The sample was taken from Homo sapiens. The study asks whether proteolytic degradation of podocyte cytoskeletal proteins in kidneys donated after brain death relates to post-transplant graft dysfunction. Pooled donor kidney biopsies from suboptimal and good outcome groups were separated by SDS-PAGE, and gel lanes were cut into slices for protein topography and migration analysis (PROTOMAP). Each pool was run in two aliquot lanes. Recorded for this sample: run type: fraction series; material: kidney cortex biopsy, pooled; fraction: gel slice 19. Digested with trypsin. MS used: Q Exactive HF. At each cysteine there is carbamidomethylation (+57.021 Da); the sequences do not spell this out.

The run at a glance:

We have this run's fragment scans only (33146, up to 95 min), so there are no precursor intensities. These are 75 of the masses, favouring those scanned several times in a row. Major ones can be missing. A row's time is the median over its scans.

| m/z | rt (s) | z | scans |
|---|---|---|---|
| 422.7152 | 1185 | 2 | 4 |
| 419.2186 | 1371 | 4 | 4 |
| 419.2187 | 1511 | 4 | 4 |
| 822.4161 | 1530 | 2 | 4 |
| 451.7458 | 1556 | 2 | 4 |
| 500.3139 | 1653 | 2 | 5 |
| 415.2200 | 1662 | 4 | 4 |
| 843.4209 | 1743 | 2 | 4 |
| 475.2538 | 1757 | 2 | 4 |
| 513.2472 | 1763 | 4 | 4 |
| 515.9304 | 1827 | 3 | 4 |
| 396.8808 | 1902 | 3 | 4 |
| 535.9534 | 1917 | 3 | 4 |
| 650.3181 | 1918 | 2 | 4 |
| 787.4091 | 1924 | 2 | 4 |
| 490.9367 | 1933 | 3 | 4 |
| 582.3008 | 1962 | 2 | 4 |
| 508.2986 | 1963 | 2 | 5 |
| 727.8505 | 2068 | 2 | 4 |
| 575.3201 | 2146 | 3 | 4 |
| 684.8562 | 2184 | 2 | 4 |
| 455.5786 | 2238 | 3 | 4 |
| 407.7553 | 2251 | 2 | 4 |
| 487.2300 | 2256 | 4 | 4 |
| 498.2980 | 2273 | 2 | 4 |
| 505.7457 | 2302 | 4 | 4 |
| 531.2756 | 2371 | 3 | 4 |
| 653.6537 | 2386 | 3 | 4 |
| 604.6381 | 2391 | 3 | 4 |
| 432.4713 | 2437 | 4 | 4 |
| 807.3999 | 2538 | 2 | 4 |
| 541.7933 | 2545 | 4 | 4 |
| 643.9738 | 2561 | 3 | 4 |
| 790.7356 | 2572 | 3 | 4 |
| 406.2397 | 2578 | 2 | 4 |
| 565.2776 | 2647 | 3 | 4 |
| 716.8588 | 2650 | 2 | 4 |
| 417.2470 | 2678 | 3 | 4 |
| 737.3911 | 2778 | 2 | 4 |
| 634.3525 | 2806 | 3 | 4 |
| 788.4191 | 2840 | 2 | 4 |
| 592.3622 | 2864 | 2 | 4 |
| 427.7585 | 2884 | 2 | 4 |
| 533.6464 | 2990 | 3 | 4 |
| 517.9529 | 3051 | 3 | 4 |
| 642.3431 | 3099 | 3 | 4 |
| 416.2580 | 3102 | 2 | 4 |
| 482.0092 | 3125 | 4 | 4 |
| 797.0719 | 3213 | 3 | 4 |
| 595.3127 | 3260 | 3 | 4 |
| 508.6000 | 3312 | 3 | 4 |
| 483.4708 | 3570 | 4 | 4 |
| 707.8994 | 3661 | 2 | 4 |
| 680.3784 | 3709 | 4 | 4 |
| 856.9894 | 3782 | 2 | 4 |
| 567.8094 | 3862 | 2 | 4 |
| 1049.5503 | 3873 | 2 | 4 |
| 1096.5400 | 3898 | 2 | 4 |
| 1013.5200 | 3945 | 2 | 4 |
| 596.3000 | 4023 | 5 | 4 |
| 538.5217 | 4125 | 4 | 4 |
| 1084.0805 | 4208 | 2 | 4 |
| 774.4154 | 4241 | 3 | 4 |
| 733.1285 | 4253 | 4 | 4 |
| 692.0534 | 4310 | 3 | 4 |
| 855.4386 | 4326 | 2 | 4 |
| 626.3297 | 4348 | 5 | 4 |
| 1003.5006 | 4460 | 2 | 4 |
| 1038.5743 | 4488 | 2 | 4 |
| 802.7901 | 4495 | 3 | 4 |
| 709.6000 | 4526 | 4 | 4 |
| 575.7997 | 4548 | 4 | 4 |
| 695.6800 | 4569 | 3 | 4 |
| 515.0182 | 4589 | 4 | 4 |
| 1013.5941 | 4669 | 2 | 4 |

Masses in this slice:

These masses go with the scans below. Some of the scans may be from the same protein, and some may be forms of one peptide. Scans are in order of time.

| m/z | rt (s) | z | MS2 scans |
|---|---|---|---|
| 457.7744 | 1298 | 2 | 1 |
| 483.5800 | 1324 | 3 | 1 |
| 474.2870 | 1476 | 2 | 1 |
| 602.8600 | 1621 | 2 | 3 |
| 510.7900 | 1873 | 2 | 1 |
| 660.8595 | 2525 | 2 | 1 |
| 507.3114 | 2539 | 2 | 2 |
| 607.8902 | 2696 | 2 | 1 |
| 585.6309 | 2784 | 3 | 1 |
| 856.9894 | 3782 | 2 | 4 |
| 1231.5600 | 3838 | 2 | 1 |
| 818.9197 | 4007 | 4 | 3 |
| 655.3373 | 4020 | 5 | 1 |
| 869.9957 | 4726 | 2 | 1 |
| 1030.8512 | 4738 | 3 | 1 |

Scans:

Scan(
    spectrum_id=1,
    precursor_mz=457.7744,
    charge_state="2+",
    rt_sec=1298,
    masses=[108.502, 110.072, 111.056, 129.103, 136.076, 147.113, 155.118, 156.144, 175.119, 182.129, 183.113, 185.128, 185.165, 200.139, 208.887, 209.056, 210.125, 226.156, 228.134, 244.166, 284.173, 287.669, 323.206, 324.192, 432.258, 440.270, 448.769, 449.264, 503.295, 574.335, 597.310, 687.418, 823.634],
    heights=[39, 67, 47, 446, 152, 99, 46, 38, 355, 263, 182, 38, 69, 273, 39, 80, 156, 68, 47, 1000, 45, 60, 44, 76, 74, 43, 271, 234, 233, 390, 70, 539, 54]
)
Hits:
1. QVLAAKER [99%]
From: Tumor protein D54 (TPD52L2, O43399)
Annotated peaks:
687.418,y_6
574.335,y_5
175.119,y_1
200.139,a_2
448.769,p-H2O(2+)
449.264,p-NH3(2+)
503.295,y_4
210.125,b_2-H2O
324.192,b_3-NH3
432.258,y_3
287.669,y_5(2+)
228.134,b_2
323.206,b_3-H2O
185.128,internal LA

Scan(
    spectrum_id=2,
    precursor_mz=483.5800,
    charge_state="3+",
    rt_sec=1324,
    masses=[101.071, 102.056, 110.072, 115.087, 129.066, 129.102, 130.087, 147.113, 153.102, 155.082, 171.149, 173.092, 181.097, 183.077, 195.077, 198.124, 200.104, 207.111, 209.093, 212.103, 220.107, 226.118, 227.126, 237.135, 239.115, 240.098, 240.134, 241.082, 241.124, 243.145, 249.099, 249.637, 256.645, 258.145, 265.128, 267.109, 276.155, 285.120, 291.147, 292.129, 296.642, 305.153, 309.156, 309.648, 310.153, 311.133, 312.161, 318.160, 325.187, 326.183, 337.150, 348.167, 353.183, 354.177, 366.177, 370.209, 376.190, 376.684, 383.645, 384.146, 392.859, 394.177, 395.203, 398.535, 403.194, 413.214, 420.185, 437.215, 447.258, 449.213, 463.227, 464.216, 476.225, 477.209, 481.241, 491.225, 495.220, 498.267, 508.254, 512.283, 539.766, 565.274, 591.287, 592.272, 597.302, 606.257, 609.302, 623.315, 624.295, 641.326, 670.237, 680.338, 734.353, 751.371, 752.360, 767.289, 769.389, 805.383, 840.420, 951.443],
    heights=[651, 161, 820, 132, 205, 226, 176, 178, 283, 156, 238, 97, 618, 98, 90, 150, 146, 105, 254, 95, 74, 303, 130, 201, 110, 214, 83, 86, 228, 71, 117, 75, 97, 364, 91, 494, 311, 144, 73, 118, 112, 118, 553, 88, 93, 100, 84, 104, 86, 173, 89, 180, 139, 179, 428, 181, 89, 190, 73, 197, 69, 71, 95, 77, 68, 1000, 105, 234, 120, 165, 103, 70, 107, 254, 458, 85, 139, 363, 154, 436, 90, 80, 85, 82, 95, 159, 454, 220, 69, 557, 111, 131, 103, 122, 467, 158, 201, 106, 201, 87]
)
Hits:
1. QQLQLMAQDAFR [85%]
From: Death domain-associated protein 6 (DAXX, Q9UER7)
Annotated peaks:
101.071,a_1
481.241,b_4-NH3
498.267,b_4
240.098,b_2-NH3
370.209,b_3
354.177,y_6(2+)
508.254,y_4
353.183,b_3-NH3
239.115,b_2-H2O
309.648,y_5-H2O(2+)
491.225,y_4-NH3

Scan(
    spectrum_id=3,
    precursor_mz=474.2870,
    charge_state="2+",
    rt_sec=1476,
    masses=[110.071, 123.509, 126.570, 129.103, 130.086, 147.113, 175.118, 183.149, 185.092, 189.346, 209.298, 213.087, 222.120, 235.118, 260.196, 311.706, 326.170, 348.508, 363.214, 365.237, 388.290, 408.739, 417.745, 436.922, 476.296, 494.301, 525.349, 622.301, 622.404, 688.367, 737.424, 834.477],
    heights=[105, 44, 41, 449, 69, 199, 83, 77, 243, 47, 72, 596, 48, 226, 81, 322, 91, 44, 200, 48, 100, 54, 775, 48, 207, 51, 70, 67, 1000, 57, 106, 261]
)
Hits:
1. IPDPHKLK [99%]
From: Oxaloacetate tautomerase FAHD1, mitochondrial (FAHD1, Q6P587)
Annotated peaks:
622.404,y_5
417.745,y_7(2+)
213.087,internal PD
129.103,y_1-H2O
311.706,y_5(2+)
834.477,y_7
185.092,internal PD-CO
235.118,internal PH
476.296,internal PHKL
363.214,internal PHK
147.113,y_1
737.424,y_6
110.071,imm H
388.290,y_3
326.170,b_3
260.196,y_2
183.149,a_2
525.349,y_4
130.086,y_1-NH3
688.367,b_6
408.739,y_7-H2O(2+)

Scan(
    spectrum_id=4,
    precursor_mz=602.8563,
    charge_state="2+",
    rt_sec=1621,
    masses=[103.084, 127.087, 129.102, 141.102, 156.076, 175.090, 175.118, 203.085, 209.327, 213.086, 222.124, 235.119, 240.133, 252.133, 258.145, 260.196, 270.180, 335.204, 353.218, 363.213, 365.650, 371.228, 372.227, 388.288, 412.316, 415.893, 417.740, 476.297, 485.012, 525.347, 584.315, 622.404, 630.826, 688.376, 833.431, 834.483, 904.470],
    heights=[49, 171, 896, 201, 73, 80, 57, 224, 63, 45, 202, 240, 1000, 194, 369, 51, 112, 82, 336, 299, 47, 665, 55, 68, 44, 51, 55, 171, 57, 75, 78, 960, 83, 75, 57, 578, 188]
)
Against scan 3, the neutral mass is about 257.14 Da heavier. Recurring here: scan 3's y_2, y_3, y_4, y_5, y_7 and y_7(2+).
Hits:
1. EKIPDPHKLK [99%]
From: Oxaloacetate tautomerase FAHD1, mitochondrial (FAHD1, Q6P587)
Annotated peaks:
240.133,b_2-H2O
622.404,y_5
129.102,y_1-H2O
371.228,b_3
834.483,y_7
258.145,b_2
353.218,b_3-H2O
363.213,internal PHK
235.119,internal PH
476.297,internal PHKL
525.347,y_4
688.376,internal PDPHKL
388.288,y_3
417.740,y_7(2+)
260.196,y_2
213.086,internal PD

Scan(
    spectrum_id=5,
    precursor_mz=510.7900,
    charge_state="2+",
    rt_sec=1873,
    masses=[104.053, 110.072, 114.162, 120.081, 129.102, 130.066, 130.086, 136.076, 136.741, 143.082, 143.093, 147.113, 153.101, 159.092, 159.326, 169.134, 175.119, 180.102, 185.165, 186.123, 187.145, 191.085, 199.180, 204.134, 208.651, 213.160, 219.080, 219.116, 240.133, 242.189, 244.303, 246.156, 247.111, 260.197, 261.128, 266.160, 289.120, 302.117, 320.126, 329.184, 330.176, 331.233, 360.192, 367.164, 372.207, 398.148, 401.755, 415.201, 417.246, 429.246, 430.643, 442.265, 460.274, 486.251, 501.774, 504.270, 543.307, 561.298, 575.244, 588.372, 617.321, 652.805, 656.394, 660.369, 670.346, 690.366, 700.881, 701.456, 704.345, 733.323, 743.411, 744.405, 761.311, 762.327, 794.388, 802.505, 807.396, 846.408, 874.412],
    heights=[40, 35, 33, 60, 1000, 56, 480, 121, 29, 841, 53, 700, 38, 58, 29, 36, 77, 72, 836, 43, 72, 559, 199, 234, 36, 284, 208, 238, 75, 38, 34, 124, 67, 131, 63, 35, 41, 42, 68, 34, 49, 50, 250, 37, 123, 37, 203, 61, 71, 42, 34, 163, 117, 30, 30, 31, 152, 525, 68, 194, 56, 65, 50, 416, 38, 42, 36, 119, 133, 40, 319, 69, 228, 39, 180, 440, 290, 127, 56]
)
Hits:
1. SMTLKEAIK [99%]
From: Proteasome subunit alpha type-5 (PSMA5, P28066)
Annotated peaks:
129.102,y_1-H2O
147.113,y_1
191.085,a_2
561.298,b_5
130.086,y_1-NH3
802.505,y_7
219.080,b_2
401.755,y_7(2+)
588.372,y_5
442.265,y_4-H2O
260.197,y_2
701.456,y_6
460.274,y_4
320.126,b_3
415.201,b_4-H2O
331.233,y_3
302.117,b_3-H2O
104.053,imm M
329.184,internal KEA

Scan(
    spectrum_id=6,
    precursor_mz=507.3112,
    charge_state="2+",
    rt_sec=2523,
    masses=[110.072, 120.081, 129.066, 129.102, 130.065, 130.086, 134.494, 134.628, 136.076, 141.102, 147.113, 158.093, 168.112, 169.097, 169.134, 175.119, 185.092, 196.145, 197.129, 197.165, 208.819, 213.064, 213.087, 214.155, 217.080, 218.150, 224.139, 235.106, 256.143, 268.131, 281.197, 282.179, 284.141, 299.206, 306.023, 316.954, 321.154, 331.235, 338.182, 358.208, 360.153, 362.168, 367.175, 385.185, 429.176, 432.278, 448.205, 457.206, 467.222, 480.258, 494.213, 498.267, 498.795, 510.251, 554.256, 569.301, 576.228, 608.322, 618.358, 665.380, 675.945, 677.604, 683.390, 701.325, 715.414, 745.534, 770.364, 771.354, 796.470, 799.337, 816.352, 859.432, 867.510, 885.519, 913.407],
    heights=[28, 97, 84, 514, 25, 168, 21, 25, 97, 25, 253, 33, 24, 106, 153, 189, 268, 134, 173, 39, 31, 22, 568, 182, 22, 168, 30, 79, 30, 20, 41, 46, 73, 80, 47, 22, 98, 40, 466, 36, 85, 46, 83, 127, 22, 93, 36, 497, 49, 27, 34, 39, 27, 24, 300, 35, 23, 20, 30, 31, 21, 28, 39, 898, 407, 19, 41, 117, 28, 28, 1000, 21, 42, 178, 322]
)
Hits:
1. KGLPWTLAK [99%]
From: Oxaloacetate tautomerase FAHD1, mitochondrial (FAHD1, Q6P587)
Annotated peaks:
129.102,y_1-H2O
715.414,y_6
147.113,y_1
885.519,y_8
218.150,y_2
130.086,y_1-NH3
169.097,b_2-NH3
432.278,y_4
299.206,b_3
282.179,b_3-NH3
867.510,b_8
281.197,b_3-H2O
331.235,y_3
683.390,b_6
358.208,y_6(2+)
665.380,b_6-H2O
618.358,y_5
796.470,b_7
498.795,p-NH3(2+)
168.112,b_2-H2O
Further peaks fit a co-eluting peptide: VPDFSEYR, 2+, precursor 506.74. Ions: y_1 175.119, b_2 197.129, y_2 338.182, y_3 467.222, y_4 554.256, y_5 701.325, y_6 816.352, y_7 913.407

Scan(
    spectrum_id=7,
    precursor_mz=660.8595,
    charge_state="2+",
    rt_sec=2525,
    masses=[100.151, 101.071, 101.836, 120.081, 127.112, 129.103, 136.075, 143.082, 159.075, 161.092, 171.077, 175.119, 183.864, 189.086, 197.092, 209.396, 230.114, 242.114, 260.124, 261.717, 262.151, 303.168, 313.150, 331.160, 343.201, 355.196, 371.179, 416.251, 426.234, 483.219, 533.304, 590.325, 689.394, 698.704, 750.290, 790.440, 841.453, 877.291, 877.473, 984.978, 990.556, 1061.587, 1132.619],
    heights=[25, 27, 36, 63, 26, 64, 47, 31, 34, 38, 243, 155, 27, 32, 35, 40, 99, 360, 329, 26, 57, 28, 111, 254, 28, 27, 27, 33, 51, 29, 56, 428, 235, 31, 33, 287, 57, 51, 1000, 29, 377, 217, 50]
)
Hits:
1. TSAALSTVGSAISR [99%]
From: Tumor protein D54 (TPD52L2, O43399)
Annotated peaks:
877.473,y_9
590.325,y_6
990.556,y_10
242.114,b_3-H2O
260.124,b_3
790.440,y_8
331.160,b_4
171.077,b_2-H2O
689.394,y_7
1061.587,y_11
175.119,y_1
313.150,b_4-H2O
230.114,internal SAA
262.151,y_2
533.304,y_5
426.234,b_5-H2O
161.092,a_2
159.075,internal SA
189.086,b_2
143.082,internal AA
303.168,a_4

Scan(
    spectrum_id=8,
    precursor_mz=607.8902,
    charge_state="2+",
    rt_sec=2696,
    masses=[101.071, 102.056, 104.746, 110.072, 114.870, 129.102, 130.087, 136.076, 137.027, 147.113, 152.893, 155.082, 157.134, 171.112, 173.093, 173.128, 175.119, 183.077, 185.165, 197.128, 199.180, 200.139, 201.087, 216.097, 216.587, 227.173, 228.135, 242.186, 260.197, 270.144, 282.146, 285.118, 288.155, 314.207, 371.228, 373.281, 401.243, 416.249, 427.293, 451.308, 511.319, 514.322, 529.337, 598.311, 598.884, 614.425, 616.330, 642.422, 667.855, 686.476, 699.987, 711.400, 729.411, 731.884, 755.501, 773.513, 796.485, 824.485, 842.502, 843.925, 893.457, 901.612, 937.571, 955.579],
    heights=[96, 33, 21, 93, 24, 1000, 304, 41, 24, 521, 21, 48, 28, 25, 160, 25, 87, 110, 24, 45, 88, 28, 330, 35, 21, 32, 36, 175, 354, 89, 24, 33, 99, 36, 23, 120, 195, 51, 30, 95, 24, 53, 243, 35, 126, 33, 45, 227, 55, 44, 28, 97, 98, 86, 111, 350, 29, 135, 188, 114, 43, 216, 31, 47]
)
Hits:
1. EAIKSSLIILK [99%]
From: Proteasome subunit alpha type-5 (PSMA5, P28066)
Annotated peaks:
129.102,y_1-H2O
147.113,y_1
260.197,y_2
773.513,y_7
201.087,b_2
130.087,y_1-NH3
901.612,y_8
401.243,internal SSLI
842.502,b_8
242.186,y_2-H2O
173.093,a_2
824.485,b_8-H2O
598.884,p-H2O(2+)
373.281,y_3
755.501,y_7-H2O
183.077,b_2-H2O
288.155,internal SSL
729.411,b_7
711.400,b_7-H2O
451.308,y_8(2+)
270.144,internal SSL-H2O
416.249,internal IKSS
955.579,b_9
616.330,b_6
686.476,y_6
314.207,internal SLI
102.056,a_1
937.571,b_9-H2O
427.293,internal SLII

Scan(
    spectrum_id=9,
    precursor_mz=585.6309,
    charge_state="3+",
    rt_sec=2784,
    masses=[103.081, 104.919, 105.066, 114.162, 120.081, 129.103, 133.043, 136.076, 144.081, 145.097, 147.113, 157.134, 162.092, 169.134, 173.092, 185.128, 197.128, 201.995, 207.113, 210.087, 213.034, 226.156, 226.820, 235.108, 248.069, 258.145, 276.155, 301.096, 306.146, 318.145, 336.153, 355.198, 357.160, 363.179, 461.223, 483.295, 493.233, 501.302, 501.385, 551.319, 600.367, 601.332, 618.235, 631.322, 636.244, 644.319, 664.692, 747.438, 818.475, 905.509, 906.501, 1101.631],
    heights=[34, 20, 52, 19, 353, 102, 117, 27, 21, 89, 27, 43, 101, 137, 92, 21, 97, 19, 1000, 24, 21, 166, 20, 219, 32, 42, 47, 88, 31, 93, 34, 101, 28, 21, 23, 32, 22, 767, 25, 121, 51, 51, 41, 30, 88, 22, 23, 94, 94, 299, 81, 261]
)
Hits:
1. SFTASCPVSAFVPKEK [99%]
From: Oxaloacetate tautomerase FAHD1, mitochondrial (FAHD1, Q6P587)
Annotated peaks:
207.113,a_2
501.302,y_4
120.081,imm F
905.509,y_8
1101.631,y_10
235.108,b_2
226.156,internal PK
169.134,internal PV-CO
551.319,y_10(2+)
133.043,imm C(cam)
129.103,y_1-H2O
355.198,internal PKE
197.128,internal PV
818.475,y_7
747.438,y_6
318.145,b_3-H2O
173.092,internal TA
145.097,internal TA-CO
636.244,b_6-H2O
600.367,y_5
601.332,internal PVSAFV
276.155,y_2
258.145,y_2-H2O
336.153,b_3
248.069,internal SC
483.295,y_4-H2O
306.146,internal SAF
357.160,internal CPV
147.113,y_1

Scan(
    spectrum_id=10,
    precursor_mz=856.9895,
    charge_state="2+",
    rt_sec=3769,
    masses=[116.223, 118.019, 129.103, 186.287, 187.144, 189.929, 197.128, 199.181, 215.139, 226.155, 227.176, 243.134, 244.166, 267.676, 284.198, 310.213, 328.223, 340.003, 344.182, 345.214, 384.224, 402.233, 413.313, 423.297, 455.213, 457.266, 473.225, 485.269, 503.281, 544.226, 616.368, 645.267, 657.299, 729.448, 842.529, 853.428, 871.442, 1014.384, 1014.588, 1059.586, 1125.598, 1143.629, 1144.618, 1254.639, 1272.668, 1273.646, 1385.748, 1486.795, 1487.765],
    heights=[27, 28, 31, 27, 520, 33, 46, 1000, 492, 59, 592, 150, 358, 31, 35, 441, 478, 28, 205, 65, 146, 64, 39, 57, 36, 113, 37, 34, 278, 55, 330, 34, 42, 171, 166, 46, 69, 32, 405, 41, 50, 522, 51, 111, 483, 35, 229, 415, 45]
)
Hits:
1. IITLEEGDIILTGTPK [99%]
From: Oxaloacetate tautomerase FAHD1, mitochondrial (FAHD1, Q6P587)
Annotated peaks:
199.181,a_2
227.176,b_2
1143.629,y_11
187.144,internal IT-CO
215.139,internal IT
1272.668,y_12
328.223,b_3
310.213,b_3-H2O
1486.795,y_14
1014.588,y_10
244.166,y_2
616.368,y_6
503.281,y_5
1385.748,y_13
344.182,internal TLE
729.448,y_7
842.529,y_8
243.134,internal LE
384.224,y_4-H2O
457.266,internal ITLE
871.442,b_8
345.214,y_3
402.233,y_4
226.155,y_2-H2O
423.297,b_4-H2O
853.428,b_8-H2O
197.128,internal IT-H2O
473.225,internal TLEE
485.269,y_5-H2O
129.103,y_1-H2O

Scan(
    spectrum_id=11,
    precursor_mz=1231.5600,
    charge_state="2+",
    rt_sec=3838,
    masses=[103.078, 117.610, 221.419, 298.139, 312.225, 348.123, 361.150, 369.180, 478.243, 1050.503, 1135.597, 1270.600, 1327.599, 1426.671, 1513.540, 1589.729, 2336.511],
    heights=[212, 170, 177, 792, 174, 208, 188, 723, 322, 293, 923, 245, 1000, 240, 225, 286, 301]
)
Hits:
1. AVPEAAAM[Oxidation]DYVGGYALCLDMTAR via the M+1 peak [90%]
From: Oxaloacetate tautomerase FAHD1, mitochondrial (FAHD1, Q6P587)
Annotated peaks:
1327.599,y_12
298.139,internal PEA
478.243,y_4
1050.503,y_9
1589.729,y_14
1270.600,y_11
1426.671,y_13
348.123,internal DMT
361.150,internal AAAM[Oxidation]

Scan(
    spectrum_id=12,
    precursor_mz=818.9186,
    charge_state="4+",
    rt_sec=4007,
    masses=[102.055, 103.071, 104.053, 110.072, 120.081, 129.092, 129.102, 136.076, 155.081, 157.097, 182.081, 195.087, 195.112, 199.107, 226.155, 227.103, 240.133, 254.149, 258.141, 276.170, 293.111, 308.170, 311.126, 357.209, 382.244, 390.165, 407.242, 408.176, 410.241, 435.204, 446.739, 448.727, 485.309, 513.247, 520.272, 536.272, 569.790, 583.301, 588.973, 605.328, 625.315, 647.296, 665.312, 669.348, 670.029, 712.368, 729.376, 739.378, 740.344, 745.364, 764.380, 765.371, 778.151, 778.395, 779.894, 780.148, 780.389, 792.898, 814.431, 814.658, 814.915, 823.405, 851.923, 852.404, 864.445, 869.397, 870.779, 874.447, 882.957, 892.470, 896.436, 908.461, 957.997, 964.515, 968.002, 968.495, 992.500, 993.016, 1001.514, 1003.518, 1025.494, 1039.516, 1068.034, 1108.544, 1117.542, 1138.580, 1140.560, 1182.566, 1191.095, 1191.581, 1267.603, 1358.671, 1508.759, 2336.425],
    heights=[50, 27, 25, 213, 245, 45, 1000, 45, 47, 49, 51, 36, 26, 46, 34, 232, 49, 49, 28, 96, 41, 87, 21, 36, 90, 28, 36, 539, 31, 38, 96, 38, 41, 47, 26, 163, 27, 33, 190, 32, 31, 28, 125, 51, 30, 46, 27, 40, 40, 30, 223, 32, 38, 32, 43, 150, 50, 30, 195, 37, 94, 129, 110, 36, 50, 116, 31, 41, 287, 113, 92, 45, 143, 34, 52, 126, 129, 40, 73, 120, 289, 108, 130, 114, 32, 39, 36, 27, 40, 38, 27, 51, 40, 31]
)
Hits:
1. GVGPVKENDEIEAGIHGLVSMTFKVEKPEY [99%]
From: Oxaloacetate tautomerase FAHD1, mitochondrial (FAHD1, Q6P587)
Annotated peaks:
129.102,a_2
408.176,y_3
1025.494,b_10
882.957,y_15(2+)
120.081,imm F
227.103,internal PE
764.380,y_6
110.072,imm H
814.431,y_14(2+)
588.973,y_15(3+)
536.272,y_4
780.148,y_28(4+) M+1
957.997,b_19(2+)
1068.034,y_19(2+)
823.405,b_16(2+)
992.500,b_20-H2O(2+)
665.312,y_5
1003.518,y_18(2+)
1108.544,b_22-H2O(2+)
892.470,y_7
851.923,b_17(2+)
1039.516,y_28(3+)
446.739,y_7(2+)
276.170,internal FK
814.915,b_16-NH3(2+)
896.436,b_9
382.244,a_5
308.170,internal GIH
1001.514,b_20(2+)
968.002,y_17(2+)
1358.671,y_11
669.348,y_18(3+)
182.081,y_1
102.055,imm E
157.097,b_2
254.149,internal VGP
513.247,b_10(2+)
155.081,internal GP
199.107,internal PE-CO
712.368,y_19(3+)
136.076,imm Y
908.461,b_18(2+)
779.894,y_28(4+)
293.111,y_2-H2O
485.309,internal KVEK
874.447,y_15-NH3(2+)
1508.759,b_15
993.016,b_20-NH3(2+)
1191.095,b_23(2+)
1138.580,b_11
448.727,b_9(2+)
814.658,p-NH3(4+)
195.087,internal HG
407.242,internal HGLV
226.155,internal KP
1117.542,b_22(2+)
625.315,b_12-H2O(2+)
410.241,b_5
745.364,b_22(3+)
390.165,y_3-H2O
647.296,y_5-H2O
729.376,y_12(2+)
1182.566,b_23-NH3(2+)
1267.603,b_12
569.790,b_11(2+)
520.272,y_8(2+)
104.053,imm M
311.126,y_2

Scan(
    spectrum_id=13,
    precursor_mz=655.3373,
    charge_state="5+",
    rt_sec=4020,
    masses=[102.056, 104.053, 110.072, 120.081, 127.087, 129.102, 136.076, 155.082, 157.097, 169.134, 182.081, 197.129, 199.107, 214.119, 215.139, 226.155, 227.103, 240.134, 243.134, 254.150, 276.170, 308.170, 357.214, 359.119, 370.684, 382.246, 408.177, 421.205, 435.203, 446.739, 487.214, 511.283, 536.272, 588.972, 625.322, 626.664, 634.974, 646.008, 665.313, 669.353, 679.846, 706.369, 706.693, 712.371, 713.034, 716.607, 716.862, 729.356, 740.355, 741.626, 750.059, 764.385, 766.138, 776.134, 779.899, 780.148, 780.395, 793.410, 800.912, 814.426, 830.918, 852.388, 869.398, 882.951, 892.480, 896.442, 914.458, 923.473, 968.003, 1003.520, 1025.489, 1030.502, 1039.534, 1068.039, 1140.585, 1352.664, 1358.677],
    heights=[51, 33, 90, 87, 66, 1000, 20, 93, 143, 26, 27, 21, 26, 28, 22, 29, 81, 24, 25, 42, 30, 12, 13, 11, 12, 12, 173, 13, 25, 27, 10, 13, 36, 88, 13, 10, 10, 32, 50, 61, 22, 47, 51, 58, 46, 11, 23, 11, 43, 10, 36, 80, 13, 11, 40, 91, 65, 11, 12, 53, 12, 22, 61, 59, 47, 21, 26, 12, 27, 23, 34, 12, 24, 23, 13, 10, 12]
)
Same neutral mass as scan 12, at another charge and at about the same time. Shared peaks include scan 12's y_14(2+), y_15(2+), y_15(3+), y_17(2+), y_18(2+), y_18(3+), y_19(2+) and y_19(3+).
Hits:
1. GVGPVKENDEIEAGIHGLVSMTFKVEKPEY [99%]
From: Oxaloacetate tautomerase FAHD1, mitochondrial (FAHD1, Q6P587)
Annotated peaks:
129.102,a_2
408.177,y_3
157.097,b_2
155.082,internal GP
110.072,imm H
588.972,y_15(3+)
120.081,imm F
227.103,internal PE
764.385,y_6
127.087,internal GP-CO
669.353,y_18(3+)
882.951,y_15(2+)
712.371,y_19(3+)
814.426,y_14(2+)
102.056,imm E
665.313,y_5
892.480,y_7
254.150,internal VGP
750.059,y_20(3+)
536.272,y_4
1025.489,b_10
104.053,imm M
276.170,internal FK
226.155,internal KP
214.119,b_3
446.739,y_7(2+)
182.081,y_1
968.003,y_17(2+)
169.134,internal PV-CO
199.107,internal PE-CO
243.134,internal EI
1039.534,y_8
1068.039,y_19(2+)
1003.520,y_18(2+)
679.846,y_11(2+)
215.139,internal EI-CO
197.129,internal PV
896.442,b_9
136.076,imm Y
357.214,internal VKE
1140.585,y_9
308.170,internal GIH
382.246,internal GPVK
1358.677,y_11
359.119,internal END
626.664,y_16(3+)
487.214,internal KEND

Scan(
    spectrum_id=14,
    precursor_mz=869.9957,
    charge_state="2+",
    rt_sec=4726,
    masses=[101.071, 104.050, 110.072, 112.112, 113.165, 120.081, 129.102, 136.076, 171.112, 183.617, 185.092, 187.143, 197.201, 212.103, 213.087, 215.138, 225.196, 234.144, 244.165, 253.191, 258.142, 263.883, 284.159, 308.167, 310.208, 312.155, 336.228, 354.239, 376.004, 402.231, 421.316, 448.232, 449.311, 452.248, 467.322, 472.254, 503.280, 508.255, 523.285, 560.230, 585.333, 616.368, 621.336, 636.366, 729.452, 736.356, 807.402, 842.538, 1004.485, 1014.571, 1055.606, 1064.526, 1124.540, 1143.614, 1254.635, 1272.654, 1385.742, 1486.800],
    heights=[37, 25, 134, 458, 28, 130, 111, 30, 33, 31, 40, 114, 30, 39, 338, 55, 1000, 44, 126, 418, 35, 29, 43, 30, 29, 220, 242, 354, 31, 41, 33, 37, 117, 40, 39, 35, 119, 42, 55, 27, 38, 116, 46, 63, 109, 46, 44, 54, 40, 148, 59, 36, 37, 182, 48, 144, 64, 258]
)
Against scan 10, the neutral mass is about 26.01 Da heavier. Shared peaks include that scan's y_6, y_7, y_8, y_10, y_11, y_12, y_13 and y_14. Moved by the same mass: scan 10's b_2 to 253.191, b_3 to 354.239.
Hits:
1. [Delta:H(2)C(2)]-IITLEEGDIILTGTPK [85%]
From: Oxaloacetate tautomerase FAHD1, mitochondrial (FAHD1, Q6P587)
Annotated peaks:
225.196,a_2
112.112,a_1
253.191,b_2
354.239,b_3
1486.800,y_14
336.228,b_3-H2O
1143.614,y_11
1014.571,y_10
1272.654,y_12
244.165,y_2
503.280,y_5
449.311,b_4-H2O
616.368,y_6
187.143,internal IT-CO
129.102,y_1-H2O
729.452,y_7
1385.742,y_13
215.138,internal IT
842.538,y_8
1254.635,y_12-H2O
402.231,y_4
467.322,b_4

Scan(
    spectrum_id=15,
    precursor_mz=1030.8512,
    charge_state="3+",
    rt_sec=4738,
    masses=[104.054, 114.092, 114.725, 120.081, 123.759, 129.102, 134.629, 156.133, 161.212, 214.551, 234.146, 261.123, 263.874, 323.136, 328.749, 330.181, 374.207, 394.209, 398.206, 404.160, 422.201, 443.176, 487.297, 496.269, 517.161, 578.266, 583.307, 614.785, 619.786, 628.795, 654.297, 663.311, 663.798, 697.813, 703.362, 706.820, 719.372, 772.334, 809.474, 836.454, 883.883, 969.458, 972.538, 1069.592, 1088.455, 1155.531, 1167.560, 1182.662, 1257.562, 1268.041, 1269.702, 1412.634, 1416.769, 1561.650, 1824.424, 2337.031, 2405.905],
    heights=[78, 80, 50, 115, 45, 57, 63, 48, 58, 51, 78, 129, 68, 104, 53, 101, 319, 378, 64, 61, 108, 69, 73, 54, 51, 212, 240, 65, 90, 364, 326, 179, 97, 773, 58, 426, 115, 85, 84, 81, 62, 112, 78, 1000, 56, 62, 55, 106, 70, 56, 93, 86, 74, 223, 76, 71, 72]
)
Hits:
1. [Carbamyl]-VNGELRQEGETSSMIFSIPYIISYVSK [35%]
From: Oxaloacetate tautomerase FAHD1, mitochondrial (FAHD1, Q6P587), if the peptide is right
Annotated peaks:
1069.592,y_9
706.820,b_13-H2O(2+)
628.795,b_11(2+)
374.207,internal IPY
583.307,y_5
578.266,b_10(2+)
663.311,b_12-H2O(2+)
261.123,internal PY
120.081,imm F
969.458,b_8
1182.662,y_10
663.798,b_12-NH3(2+)
1269.702,y_11
619.786,b_11-H2O(2+)
1412.634,b_13-H2O
772.334,b_14-H2O(2+)
809.474,y_7
104.054,imm M
234.146,y_2
972.538,y_8
1416.769,y_12
1155.531,b_10
129.102,y_1-H2O
496.269,y_4

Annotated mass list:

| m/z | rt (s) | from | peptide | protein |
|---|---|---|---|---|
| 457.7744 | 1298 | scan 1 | QVLAAKER | TPD52L2 |
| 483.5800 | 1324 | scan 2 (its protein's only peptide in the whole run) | QQLQLMAQDAFR | DAXX (rests on one peptide) |
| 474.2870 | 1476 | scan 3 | IPDPHKLK | FAHD1 |
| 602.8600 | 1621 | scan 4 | EKIPDPHKLK | FAHD1 |
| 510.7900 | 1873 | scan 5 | SMTLKEAIK | PSMA5 |
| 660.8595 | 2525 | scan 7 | TSAALSTVGSAISR | TPD52L2 |
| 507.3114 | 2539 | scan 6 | KGLPWTLAK | FAHD1 |
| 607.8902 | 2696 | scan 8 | EAIKSSLIILK | PSMA5 |
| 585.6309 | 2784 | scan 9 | SFTASCPVSAFVPKEK | FAHD1 |
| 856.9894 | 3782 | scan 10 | IITLEEGDIILTGTPK | FAHD1 |
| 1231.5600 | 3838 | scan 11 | AVPEAAAM[Oxidation]DYVGGYALCLDMTAR via the M+1 peak | FAHD1 |
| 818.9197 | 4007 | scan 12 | GVGPVKENDEIEAGIHGLVSMTFKVEKPEY | FAHD1 |
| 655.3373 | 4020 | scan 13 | GVGPVKENDEIEAGIHGLVSMTFKVEKPEY | FAHD1 |
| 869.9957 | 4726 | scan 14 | [Delta:H(2)C(2)]-IITLEEGDIILTGTPK | FAHD1 |
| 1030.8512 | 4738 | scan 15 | [Carbamyl]-VNGELRQEGETSSMIFSIPYIISYVSK (only a guess) | FAHD1, if the peptide is right |

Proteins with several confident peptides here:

- Scans 1 and 7: 2 peptides of Tumor protein D54 (TPD52L2, O43399). These scans cover residues 65-72 and 140-153 of its 206 residues.
- Scans 3, 4, 6, 9, 10, 11, 12, 13 and 14: 7 peptides of Oxaloacetate tautomerase FAHD1, mitochondrial (FAHD1, Q6P587). These scans cover residues 81-103, 112-144 and 176-221 of its 221 residues. Scan 15 may belong here too.
- Scans 5 and 8: 2 peptides of Proteasome subunit alpha type-5 (PSMA5, P28066). These scans cover residues 188-203 of its 241 residues.